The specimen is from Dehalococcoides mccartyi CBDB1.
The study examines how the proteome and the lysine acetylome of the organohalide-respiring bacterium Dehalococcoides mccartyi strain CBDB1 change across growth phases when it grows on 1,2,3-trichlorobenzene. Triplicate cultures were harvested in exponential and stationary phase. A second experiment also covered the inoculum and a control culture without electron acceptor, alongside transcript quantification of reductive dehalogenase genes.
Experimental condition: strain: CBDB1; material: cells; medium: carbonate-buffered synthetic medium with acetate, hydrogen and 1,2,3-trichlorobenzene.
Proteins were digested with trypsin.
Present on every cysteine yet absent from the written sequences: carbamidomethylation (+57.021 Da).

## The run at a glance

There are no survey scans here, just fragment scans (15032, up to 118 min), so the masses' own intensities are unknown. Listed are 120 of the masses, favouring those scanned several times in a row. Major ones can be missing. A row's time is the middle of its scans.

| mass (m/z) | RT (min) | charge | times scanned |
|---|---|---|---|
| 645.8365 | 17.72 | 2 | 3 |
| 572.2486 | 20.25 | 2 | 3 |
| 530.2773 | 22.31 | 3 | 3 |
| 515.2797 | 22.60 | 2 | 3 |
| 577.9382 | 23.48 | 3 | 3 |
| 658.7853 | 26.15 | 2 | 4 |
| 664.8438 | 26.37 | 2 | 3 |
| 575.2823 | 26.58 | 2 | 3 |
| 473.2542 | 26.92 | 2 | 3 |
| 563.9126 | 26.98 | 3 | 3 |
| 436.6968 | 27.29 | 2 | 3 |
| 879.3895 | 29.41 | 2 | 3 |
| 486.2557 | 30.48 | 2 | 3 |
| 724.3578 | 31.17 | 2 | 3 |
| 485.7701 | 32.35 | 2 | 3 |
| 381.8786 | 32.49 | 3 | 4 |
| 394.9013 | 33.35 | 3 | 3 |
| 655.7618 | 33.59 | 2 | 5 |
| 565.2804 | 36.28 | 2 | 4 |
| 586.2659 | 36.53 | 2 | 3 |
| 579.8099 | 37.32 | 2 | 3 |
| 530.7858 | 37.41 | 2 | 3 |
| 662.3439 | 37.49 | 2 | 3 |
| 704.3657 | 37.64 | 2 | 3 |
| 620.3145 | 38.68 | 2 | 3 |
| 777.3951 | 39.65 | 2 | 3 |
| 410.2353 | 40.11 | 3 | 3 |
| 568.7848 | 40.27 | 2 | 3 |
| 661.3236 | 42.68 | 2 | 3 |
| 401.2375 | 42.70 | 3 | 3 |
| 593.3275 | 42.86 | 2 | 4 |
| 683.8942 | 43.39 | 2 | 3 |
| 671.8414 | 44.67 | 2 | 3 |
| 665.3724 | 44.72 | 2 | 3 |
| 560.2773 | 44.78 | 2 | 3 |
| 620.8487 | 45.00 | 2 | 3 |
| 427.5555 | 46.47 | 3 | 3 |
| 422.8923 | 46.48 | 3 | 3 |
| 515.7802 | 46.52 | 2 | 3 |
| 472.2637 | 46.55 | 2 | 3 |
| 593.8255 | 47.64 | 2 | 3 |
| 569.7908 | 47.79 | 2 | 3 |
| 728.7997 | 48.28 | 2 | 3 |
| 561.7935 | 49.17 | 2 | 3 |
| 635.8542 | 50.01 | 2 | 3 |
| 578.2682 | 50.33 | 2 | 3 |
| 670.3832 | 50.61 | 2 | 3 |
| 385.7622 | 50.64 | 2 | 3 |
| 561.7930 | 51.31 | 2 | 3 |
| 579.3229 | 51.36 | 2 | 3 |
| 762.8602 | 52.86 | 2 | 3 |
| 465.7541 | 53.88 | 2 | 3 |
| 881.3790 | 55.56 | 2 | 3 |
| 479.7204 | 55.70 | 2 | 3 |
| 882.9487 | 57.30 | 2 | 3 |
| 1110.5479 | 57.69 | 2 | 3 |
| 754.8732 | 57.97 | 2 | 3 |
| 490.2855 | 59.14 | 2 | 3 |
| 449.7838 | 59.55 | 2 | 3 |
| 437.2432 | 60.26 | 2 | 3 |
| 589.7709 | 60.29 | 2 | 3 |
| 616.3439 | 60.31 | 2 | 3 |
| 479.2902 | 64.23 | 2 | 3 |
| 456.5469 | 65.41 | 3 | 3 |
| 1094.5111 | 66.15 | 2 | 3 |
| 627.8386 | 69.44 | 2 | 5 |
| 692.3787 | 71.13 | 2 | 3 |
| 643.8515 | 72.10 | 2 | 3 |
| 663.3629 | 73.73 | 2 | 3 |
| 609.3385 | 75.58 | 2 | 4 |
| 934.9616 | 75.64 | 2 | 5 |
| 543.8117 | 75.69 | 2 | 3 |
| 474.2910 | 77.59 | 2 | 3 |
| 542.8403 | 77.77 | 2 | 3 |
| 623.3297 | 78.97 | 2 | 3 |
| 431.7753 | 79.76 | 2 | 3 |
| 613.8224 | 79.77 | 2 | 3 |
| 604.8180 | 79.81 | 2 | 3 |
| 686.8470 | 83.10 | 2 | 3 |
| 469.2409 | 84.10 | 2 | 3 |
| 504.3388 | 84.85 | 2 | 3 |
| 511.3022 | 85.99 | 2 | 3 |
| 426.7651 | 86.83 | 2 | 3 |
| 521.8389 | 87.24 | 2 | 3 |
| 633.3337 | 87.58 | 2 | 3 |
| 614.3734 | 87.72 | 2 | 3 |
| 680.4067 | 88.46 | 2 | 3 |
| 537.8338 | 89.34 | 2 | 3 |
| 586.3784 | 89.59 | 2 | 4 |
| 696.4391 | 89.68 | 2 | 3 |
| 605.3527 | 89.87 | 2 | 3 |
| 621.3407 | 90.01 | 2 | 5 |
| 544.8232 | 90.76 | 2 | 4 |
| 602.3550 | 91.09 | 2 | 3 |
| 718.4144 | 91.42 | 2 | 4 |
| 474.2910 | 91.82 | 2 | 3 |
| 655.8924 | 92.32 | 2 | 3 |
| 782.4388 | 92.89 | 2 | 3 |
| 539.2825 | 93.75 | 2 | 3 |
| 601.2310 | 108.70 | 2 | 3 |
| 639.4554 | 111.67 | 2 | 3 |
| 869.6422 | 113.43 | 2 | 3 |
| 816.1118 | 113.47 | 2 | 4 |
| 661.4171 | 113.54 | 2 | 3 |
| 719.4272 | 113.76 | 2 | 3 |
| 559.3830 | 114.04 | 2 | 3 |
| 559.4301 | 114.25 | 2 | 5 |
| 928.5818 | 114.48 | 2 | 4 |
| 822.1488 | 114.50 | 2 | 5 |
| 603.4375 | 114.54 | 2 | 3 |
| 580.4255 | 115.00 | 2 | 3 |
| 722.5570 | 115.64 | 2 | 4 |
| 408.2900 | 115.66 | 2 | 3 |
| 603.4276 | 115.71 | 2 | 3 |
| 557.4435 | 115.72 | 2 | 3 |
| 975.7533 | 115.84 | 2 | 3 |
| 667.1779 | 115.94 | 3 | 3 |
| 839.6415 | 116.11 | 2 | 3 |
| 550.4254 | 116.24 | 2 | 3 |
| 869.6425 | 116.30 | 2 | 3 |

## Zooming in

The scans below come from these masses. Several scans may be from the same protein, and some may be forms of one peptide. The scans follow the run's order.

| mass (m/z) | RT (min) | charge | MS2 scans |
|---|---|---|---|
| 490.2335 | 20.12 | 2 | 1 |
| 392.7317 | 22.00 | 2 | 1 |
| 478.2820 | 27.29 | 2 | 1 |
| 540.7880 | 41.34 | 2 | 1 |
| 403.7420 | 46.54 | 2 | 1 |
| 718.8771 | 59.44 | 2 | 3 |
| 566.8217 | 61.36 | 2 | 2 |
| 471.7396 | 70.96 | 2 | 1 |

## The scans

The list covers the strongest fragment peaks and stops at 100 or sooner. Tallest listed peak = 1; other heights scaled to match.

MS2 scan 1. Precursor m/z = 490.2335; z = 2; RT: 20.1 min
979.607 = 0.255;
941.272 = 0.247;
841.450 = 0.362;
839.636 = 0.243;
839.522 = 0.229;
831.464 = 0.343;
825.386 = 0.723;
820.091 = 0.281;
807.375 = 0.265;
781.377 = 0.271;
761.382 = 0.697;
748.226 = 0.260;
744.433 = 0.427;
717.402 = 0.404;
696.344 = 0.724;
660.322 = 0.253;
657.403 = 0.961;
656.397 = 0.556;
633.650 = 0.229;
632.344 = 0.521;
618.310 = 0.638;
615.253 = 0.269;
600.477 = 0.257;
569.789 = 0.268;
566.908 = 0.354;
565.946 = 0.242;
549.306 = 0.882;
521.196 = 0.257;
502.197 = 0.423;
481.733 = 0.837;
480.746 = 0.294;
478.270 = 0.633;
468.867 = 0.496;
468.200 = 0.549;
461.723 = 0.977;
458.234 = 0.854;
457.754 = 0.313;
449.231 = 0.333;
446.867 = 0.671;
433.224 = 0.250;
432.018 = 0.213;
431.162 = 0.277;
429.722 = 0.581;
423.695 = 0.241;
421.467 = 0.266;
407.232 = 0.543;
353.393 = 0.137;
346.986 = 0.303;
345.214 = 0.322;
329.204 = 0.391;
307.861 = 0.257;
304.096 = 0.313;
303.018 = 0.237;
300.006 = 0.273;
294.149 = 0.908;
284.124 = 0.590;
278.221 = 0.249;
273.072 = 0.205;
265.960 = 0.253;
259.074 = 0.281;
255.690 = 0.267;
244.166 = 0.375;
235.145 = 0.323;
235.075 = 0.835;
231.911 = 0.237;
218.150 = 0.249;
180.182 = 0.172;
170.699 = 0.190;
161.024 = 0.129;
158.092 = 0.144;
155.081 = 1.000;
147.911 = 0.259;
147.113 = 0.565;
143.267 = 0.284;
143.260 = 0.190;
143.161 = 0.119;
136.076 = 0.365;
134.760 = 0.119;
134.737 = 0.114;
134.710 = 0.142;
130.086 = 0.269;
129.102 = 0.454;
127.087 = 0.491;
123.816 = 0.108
Putative IDs:
* GPEM[+15.9949]AAIM[+15.9949]K 0.99
Peak labels: b2 = 155.081, y8^2+ = 461.723, y2 = 294.149, y5 = 549.306, p-64^2+ = 458.234, y6 = 696.344, y7 = 825.386, y7-64 = 761.382, y4 = 478.270, b3 = 284.124, y8-64^2+ = 429.722, y1 = 147.113, y3 = 407.232, y6-64 = 632.344, a2 = 127.087, y1-18 = 129.102, b5 = 502.197, b4 = 431.162, y1-17 = 130.086, y7-18 = 807.375

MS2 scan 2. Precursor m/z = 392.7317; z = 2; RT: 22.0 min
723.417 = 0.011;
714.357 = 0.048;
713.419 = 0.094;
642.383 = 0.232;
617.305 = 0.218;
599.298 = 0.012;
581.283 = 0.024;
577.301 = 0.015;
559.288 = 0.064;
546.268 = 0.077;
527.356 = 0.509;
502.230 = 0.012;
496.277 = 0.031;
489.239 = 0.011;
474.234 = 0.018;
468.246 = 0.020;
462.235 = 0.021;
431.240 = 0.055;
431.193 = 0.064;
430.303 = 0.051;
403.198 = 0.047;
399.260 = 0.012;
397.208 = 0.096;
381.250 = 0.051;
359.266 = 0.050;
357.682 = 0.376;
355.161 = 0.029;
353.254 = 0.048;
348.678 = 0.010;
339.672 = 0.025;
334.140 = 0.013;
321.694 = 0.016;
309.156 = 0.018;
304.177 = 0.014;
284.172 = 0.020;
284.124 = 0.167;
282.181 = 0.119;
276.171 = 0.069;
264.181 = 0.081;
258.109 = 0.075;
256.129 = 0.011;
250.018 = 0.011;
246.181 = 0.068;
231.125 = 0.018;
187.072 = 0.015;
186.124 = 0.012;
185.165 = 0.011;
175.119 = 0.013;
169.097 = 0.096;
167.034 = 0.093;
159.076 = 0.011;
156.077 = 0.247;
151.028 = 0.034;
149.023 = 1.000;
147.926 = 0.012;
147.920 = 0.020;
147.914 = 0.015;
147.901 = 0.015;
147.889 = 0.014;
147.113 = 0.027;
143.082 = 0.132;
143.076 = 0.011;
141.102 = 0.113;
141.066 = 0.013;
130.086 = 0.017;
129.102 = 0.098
Putative IDs:
* AADPALVK 0.99
Peak labels: y5 = 527.356, y6 = 642.383, int ADP = 284.124, b2 = 143.082, int PAL = 282.181, y1-18 = 129.102, int DPAL = 397.208, y7 = 713.419, y5^2+ = 264.181, b3 = 258.109, y2 = 246.181, y4 = 430.303, int PALV = 381.250, y3 = 359.266, b4 = 355.161, y1 = 147.113, y1-17 = 130.086, y6^2+ = 321.694

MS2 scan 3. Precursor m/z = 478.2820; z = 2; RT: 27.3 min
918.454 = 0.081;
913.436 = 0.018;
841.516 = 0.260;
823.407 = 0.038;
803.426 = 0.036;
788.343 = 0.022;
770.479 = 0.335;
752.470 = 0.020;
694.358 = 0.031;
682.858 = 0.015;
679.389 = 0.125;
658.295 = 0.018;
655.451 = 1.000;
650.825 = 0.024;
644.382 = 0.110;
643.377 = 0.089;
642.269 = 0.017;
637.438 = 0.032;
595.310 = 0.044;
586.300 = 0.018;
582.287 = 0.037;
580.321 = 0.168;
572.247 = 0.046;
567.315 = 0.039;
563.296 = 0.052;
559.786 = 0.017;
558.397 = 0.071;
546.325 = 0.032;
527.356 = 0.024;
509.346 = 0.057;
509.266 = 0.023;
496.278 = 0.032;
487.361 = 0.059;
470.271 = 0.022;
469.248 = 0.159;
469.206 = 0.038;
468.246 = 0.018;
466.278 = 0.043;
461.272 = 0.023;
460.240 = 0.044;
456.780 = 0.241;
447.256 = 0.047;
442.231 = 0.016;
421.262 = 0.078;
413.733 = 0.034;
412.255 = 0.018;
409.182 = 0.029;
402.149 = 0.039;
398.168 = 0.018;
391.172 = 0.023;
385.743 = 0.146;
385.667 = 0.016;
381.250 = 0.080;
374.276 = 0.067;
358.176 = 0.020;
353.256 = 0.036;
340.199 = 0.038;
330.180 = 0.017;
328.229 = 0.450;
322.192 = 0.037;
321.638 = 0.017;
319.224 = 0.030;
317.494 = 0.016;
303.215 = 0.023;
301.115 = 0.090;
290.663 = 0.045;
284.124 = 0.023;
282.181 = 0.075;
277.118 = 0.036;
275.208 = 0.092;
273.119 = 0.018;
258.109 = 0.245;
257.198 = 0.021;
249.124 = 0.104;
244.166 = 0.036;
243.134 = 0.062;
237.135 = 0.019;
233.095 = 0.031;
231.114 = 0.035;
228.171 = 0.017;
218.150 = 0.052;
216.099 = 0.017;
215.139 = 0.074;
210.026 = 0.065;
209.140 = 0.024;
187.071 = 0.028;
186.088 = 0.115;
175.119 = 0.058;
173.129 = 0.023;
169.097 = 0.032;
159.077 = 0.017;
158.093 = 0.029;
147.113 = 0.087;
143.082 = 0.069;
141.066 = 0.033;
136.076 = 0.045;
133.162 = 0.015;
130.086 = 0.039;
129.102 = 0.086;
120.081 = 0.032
Putative IDs:
* [+43.0058]-AADPALVKK 0.85
* something unlisted 0.15
Peak labels: y6 = 655.451, y6^2+ = 328.229, y7 = 770.479, y8 = 841.516, y7^2+ = 385.743, b2 = 186.088, y2 = 275.208, b3 = 301.115, y1 = 147.113, y1-18 = 129.102, int PALV = 381.250, y8^2+ = 421.262, int PAL = 282.181, y5 = 558.397, y3 = 374.276, y4 = 487.361, int PALVK = 509.346, y1-17 = 130.086, b5 = 469.206, b6 = 582.287, int PA = 169.097, a2 = 158.093, int AD = 187.071, int ADP = 284.124, y2-18 = 257.198, y7-18 = 752.470, b4 = 398.168, a3 = 273.119, y8-18^2+ = 412.255, int VK = 228.171, int AD-28 = 159.077

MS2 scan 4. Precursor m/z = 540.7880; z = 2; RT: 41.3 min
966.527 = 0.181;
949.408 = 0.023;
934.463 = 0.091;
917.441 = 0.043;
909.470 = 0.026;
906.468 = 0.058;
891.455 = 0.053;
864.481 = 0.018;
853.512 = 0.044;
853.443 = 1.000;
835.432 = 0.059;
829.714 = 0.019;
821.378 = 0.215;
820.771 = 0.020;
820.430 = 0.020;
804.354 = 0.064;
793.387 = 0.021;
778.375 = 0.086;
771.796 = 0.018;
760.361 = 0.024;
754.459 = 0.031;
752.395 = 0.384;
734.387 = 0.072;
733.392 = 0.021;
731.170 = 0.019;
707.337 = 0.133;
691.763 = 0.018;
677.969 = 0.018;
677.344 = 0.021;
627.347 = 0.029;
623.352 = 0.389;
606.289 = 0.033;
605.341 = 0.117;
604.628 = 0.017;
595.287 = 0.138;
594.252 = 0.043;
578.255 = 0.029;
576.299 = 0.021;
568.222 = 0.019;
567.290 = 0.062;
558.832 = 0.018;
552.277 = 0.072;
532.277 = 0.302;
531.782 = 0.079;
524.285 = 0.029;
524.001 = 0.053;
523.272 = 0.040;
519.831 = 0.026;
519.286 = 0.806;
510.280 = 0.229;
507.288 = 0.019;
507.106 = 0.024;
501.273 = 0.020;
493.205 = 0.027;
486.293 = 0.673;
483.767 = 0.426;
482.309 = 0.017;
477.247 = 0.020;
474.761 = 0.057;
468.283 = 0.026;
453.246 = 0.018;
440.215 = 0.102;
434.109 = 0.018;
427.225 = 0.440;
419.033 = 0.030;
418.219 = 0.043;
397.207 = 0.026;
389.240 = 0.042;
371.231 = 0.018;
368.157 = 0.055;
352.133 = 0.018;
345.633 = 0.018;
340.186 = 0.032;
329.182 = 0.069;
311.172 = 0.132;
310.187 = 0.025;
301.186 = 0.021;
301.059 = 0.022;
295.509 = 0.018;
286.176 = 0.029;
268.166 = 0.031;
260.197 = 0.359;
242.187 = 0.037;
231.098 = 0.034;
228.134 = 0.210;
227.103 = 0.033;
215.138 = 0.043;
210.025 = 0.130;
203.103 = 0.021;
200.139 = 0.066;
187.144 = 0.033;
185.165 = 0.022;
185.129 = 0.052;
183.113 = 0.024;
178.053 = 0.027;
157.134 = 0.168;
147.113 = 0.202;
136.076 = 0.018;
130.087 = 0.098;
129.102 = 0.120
Putative IDs:
* [+43.0058]-ALTEHPEIK 0.90
Peak labels: y7 = 853.443, y4 = 486.293, y7^2+ = 427.225, y8^2+ = 483.767, y5 = 623.352, y6 = 752.395, y2 = 260.197, p-17^2+ = 532.277, b7 = 821.378, b2 = 228.134, y1 = 147.113, y8 = 966.527, b5 = 595.287, b3-18 = 311.172, y1-18 = 129.102, y5-18 = 605.341, b4-18 = 440.215, y1-17 = 130.087, b8 = 934.463, p-18^2+ = 531.782, y6-18 = 734.387, b3 = 329.182, a2 = 200.139, a5 = 567.290, y7-18 = 835.432, a8 = 906.468, y8-18^2+ = 474.761, int TEH = 368.157, y7-18^2+ = 418.219, int LT = 215.138, y3 = 389.240, y2-18 = 242.187, int TE = 231.098, int LT-28 = 187.144, int PE = 227.103, int PEI = 340.186, int EHPE = 493.205, y4-18 = 468.283, a7 = 793.387, int TE-28 = 203.103, a3 = 301.186, int HPEI = 477.247, y3-18 = 371.231

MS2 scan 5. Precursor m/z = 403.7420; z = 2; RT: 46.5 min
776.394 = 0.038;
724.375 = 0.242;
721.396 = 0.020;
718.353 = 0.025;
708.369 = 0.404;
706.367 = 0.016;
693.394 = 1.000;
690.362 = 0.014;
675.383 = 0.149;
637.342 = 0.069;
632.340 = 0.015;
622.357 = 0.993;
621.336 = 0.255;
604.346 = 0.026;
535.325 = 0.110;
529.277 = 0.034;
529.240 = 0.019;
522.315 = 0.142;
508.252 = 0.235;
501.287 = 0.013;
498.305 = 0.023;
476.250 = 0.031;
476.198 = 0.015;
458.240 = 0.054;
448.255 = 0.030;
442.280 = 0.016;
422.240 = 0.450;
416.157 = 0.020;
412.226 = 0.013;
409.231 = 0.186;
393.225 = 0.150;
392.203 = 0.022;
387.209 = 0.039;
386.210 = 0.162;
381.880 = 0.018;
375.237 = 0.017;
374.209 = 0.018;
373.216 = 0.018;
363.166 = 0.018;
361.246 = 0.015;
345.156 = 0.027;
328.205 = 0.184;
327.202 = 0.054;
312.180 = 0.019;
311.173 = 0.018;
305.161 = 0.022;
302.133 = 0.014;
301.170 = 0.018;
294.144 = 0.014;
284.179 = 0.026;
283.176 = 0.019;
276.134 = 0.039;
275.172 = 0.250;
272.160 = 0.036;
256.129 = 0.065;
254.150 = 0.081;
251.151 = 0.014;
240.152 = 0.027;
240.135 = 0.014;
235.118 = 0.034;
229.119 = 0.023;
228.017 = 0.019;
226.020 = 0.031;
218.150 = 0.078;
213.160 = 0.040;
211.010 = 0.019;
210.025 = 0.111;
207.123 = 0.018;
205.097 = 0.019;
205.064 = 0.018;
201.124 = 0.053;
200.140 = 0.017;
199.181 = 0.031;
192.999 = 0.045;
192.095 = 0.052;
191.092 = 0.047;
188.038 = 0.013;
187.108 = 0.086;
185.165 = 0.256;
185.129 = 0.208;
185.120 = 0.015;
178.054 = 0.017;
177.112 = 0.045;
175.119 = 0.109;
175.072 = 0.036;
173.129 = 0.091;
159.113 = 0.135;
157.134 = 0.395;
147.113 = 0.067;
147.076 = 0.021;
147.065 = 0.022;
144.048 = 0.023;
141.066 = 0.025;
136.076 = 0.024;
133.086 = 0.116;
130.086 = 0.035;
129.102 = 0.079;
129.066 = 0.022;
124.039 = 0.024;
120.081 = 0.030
Putative IDs:
* IASIFGAK 0.99
Peak labels: y7 = 693.394, y6 = 622.357, y4 = 422.240, a2 = 157.134, y3 = 275.172, b2 = 185.129, y7-18 = 675.383, y5 = 535.325, b3-18 = 254.150, y1-18 = 129.102, y2 = 218.150, y1 = 147.113, y2-17 = 201.124, int FGA = 276.134, b3 = 272.160, y1-17 = 130.086, imm. F = 120.081, y6-18 = 604.346, int GA = 129.066, int FG = 205.097, y2-18 = 200.140
Likely also present: VSIDAFR/2 at m/z 404.22, with y1 = 175.119, b2 = 187.108, y3 = 393.225, y4 = 508.252, y5 = 621.336, y6 = 708.369

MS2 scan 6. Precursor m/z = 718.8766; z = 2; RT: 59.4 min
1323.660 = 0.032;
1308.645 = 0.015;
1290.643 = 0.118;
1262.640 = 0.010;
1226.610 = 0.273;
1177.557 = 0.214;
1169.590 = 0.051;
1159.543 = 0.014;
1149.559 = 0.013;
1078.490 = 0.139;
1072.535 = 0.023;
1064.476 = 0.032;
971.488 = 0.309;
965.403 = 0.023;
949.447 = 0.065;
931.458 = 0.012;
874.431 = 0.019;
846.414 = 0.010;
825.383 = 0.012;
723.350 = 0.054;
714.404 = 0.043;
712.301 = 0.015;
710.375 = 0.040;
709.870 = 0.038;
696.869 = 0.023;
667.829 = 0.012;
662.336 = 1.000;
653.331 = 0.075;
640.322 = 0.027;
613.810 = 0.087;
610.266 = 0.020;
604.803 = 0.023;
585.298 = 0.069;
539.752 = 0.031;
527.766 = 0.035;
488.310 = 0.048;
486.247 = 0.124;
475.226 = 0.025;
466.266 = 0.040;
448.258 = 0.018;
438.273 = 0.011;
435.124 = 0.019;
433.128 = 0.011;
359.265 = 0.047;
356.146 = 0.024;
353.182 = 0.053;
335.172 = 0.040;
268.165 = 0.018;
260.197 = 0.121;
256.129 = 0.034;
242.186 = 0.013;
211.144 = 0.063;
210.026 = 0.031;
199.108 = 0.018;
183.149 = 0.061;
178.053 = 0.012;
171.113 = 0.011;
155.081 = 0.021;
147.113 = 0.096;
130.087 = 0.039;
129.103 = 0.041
Putative IDs:
* IPGPTPCPEEVLK 0.99
Peak labels: y12^2+ = 662.336, y8 = 971.488, y11 = 1226.610, b11 = 1177.557, b10 = 1078.490, y8^2+ = 486.247, y2 = 260.197, b12 = 1290.643, y1 = 147.113, y11^2+ = 613.810, y12-18^2+ = 653.331, y10^2+ = 585.298, b9 = 949.447, b2 = 211.144, a2 = 183.149, b7 = 723.350, int PGPT = 353.182, y10 = 1169.590, y4 = 488.310, y3 = 359.265, y6 = 714.404, y1-18 = 129.103, b5 = 466.266, p-18^2+ isotope = 710.375, y1-17 = 130.087, p-18^2+ = 709.870, y9-18^2+ = 527.766, int GPT = 256.129, y12 = 1323.660, int PEE = 356.146, y9 = 1072.535, y11-18^2+ = 604.803, int PG = 155.081, int PGPTPC = 610.266, y7 = 874.431, b5-18 = 448.258, b3 = 268.165, int PT = 199.108, int PCPEEV = 712.301, b11-18 = 1159.543, y2-18 = 242.186, a11 = 1149.559, int PT-28 = 171.113, a5 = 438.273, a12 = 1262.640

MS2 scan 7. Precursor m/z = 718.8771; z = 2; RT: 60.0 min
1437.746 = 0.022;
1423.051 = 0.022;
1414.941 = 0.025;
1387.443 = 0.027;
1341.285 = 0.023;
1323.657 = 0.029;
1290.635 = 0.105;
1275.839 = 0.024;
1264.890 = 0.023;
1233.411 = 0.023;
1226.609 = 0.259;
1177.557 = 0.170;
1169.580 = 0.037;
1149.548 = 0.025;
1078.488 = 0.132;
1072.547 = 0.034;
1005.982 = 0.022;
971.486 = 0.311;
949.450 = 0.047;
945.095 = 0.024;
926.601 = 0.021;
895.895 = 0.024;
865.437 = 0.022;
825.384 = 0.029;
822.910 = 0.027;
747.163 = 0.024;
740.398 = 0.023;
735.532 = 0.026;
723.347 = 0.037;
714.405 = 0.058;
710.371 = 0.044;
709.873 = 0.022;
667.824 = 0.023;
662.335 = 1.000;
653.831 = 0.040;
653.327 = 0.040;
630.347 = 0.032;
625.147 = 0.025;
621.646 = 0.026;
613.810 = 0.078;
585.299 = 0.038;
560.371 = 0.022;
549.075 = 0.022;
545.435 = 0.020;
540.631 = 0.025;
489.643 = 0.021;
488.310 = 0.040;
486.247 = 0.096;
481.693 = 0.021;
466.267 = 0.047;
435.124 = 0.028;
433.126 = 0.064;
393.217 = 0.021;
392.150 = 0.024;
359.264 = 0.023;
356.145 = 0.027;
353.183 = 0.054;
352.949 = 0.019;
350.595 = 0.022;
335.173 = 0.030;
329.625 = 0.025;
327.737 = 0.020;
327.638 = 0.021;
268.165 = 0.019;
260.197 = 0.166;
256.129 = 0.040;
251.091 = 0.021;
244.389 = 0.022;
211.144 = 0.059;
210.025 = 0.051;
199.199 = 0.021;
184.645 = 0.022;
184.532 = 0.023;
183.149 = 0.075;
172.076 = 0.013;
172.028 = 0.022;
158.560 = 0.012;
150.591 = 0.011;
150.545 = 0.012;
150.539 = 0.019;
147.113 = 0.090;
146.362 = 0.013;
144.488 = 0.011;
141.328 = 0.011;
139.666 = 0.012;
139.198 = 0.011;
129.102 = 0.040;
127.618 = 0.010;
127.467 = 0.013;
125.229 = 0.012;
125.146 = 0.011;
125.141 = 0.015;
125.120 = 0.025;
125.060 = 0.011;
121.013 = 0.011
Same precursor as scan 6. Shared peaks include scan 6's y8^2+, y9, y10, y10^2+, y11, y11^2+, y12 and y12^2+.
Putative IDs:
* IPGPTPCPEEVLK 0.99
Peak labels: y12^2+ = 662.335, y8 = 971.486, y11 = 1226.609, b11 = 1177.557, y2 = 260.197, b10 = 1078.488, b12 = 1290.635, y8^2+ = 486.247, y1 = 147.113, y11^2+ = 613.810, a2 = 183.149, b2 = 211.144, y6 = 714.405, int PGPT = 353.183, b5 = 466.267, b9 = 949.450, p-17^2+ = 710.371, y1-18 = 129.102, y12-17^2+ = 653.831, y4 = 488.310, y12-18^2+ = 653.327, int GPT = 256.129, y10^2+ = 585.299, b7 = 723.347, y10 = 1169.580, y9 = 1072.547, y12 = 1323.657, int PEE = 356.145, y3 = 359.264, p-18^2+ = 709.873, b3 = 268.165

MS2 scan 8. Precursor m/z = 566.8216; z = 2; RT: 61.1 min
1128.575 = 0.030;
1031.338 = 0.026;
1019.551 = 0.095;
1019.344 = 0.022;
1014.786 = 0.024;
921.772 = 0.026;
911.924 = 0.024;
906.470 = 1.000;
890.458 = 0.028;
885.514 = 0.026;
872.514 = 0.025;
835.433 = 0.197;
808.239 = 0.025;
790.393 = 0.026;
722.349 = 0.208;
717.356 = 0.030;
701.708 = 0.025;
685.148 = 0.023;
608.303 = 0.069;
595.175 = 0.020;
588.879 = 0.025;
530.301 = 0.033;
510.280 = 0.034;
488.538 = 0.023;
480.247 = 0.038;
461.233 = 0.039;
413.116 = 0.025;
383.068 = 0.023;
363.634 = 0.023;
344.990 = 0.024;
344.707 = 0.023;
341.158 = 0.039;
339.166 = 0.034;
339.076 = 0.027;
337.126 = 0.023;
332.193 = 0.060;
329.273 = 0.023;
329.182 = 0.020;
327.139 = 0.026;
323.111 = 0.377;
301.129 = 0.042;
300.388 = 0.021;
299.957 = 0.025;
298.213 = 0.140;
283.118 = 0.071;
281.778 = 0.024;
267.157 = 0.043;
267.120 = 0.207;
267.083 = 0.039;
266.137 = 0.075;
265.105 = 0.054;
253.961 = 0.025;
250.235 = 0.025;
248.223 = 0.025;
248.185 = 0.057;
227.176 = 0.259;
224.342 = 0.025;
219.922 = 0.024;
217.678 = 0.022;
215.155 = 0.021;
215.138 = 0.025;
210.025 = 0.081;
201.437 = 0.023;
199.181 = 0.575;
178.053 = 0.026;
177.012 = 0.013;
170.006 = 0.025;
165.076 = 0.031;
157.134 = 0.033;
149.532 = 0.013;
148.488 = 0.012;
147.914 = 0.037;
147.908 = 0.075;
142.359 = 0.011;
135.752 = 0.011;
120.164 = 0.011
Putative IDs:
* IIALNFEQGK 0.99
Peak labels: y8 = 906.470, a2 = 199.181, b2 = 227.176, y6 = 722.349, y7 = 835.433, b3 = 298.213, y9 = 1019.551, y5 = 608.303, y3 = 332.193, y4 = 461.233, y9^2+ = 510.280

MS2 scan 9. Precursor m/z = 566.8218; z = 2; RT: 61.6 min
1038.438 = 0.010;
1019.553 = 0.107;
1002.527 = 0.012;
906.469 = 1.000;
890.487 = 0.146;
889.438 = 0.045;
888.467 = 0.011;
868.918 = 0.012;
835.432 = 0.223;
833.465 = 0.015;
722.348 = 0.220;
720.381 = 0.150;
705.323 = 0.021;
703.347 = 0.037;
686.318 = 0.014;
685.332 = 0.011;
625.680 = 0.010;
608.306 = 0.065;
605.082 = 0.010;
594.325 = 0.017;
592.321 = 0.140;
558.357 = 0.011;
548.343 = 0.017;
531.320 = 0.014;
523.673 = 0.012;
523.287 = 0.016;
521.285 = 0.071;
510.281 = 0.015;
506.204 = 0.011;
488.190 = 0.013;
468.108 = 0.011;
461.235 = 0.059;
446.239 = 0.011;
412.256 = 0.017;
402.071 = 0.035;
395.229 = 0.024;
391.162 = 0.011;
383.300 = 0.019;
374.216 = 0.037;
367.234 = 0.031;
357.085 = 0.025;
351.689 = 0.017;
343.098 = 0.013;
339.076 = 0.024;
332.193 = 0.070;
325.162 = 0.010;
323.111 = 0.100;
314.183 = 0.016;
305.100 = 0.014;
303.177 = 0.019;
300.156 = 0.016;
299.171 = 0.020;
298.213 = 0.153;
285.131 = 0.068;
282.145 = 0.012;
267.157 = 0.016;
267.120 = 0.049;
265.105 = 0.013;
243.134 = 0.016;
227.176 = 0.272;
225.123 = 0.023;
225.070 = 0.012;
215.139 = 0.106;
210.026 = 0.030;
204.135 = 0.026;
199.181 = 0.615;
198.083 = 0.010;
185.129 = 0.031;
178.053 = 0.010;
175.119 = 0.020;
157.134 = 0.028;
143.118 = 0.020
The same precursor as scan 8. Recurring here: that scan's y3, y4, y5, y6, y7, y8, y9 and y9^2+.
Putative IDs:
* IIALNFEQGK 0.99
Peak labels: y8 = 906.469, a2 = 199.181, b2 = 227.176, y7 = 835.432, y6 = 722.348, b3 = 298.213, y9 = 1019.553, y3 = 332.193, y5 = 608.306, y4 = 461.235, y8-17 = 889.438, int IA = 185.129, int IA-28 = 157.134, y2 = 204.135, y6-17 = 705.323, int ALN = 299.171, int IALN = 412.256, y3-18 = 314.183, y9^2+ = 510.281, y9-17 = 1002.527, y8-18 = 888.467, int ALNF = 446.239, int NFE = 391.162
Likely also present: EIGLQAFAQR/2 at m/z 566.81, with y1 = 175.119, b2 = 243.134, b3 = 300.156, y2 = 303.177, y3 = 374.216, y4 = 521.285, y5 = 592.321, y6 = 720.381, y7 = 833.465, y8 = 890.487

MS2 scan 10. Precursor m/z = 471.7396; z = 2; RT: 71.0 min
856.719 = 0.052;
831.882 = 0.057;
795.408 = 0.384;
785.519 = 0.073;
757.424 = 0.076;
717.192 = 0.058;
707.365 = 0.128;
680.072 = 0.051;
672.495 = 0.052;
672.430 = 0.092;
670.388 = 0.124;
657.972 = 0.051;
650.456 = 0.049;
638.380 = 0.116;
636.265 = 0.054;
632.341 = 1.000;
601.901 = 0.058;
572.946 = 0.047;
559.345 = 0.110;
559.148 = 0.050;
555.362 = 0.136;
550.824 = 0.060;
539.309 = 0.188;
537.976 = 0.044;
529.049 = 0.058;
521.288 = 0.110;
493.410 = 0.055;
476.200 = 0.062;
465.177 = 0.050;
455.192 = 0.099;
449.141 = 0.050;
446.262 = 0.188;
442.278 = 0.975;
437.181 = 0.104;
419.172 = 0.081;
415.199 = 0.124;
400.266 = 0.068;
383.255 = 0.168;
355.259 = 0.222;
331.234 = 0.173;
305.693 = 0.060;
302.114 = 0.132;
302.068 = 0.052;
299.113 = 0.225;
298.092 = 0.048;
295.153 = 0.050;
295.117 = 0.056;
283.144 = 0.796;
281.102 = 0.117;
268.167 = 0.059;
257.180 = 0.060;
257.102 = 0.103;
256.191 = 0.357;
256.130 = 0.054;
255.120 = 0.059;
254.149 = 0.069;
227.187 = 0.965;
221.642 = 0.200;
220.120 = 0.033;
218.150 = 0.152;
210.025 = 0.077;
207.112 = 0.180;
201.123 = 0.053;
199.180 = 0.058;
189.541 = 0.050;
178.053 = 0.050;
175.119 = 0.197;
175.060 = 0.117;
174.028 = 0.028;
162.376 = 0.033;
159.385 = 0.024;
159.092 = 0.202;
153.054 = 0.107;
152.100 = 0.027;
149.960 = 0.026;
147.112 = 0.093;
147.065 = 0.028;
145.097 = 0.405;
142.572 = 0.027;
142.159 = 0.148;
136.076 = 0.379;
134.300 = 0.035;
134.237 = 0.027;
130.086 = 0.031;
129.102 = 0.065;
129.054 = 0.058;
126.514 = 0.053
Putative IDs:
* FYWDLAK 0.98
Peak labels: y5 = 632.341, a2 = 283.144, y6 = 795.408, imm. Y = 136.076, imm. W = 159.092, y4 = 446.262, y3 = 331.234, y2 = 218.150, int WDL = 415.199, y1 = 147.112, y1-18 = 129.102, y2-17 = 201.123, int YWD = 465.177, y1-17 = 130.086

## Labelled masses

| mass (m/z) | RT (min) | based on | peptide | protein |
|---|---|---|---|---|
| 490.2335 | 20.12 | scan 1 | GPEM[+15.9949]AAIM[+15.9949]K | cbdbA581 |
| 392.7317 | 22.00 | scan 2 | AADPALVK | cbdbA581 |
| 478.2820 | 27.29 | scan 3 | [+43.0058]-AADPALVKK | cbdbA581 |
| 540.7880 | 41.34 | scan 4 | [+43.0058]-ALTEHPEIK | cbdbA581 |
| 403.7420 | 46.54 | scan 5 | IASIFGAK | cbdbA581 |
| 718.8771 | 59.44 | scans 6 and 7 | IPGPTPCPEEVLK | cbdbA581 |
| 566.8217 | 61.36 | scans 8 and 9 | IIALNFEQGK | cbdbA581 |
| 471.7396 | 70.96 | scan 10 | FYWDLAK | cbdbA581 |

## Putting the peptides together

- Scans 1, 2, 3, 4, 5, 6, 7, 8, 9 and 10: 8 peptides of Soluble hydrogenase, tritium exchange subunit (cbdbA581, A0A916KM20). These scans cover residues 6-18, 29-37, 93-128 and 217-223 of its 362 residues.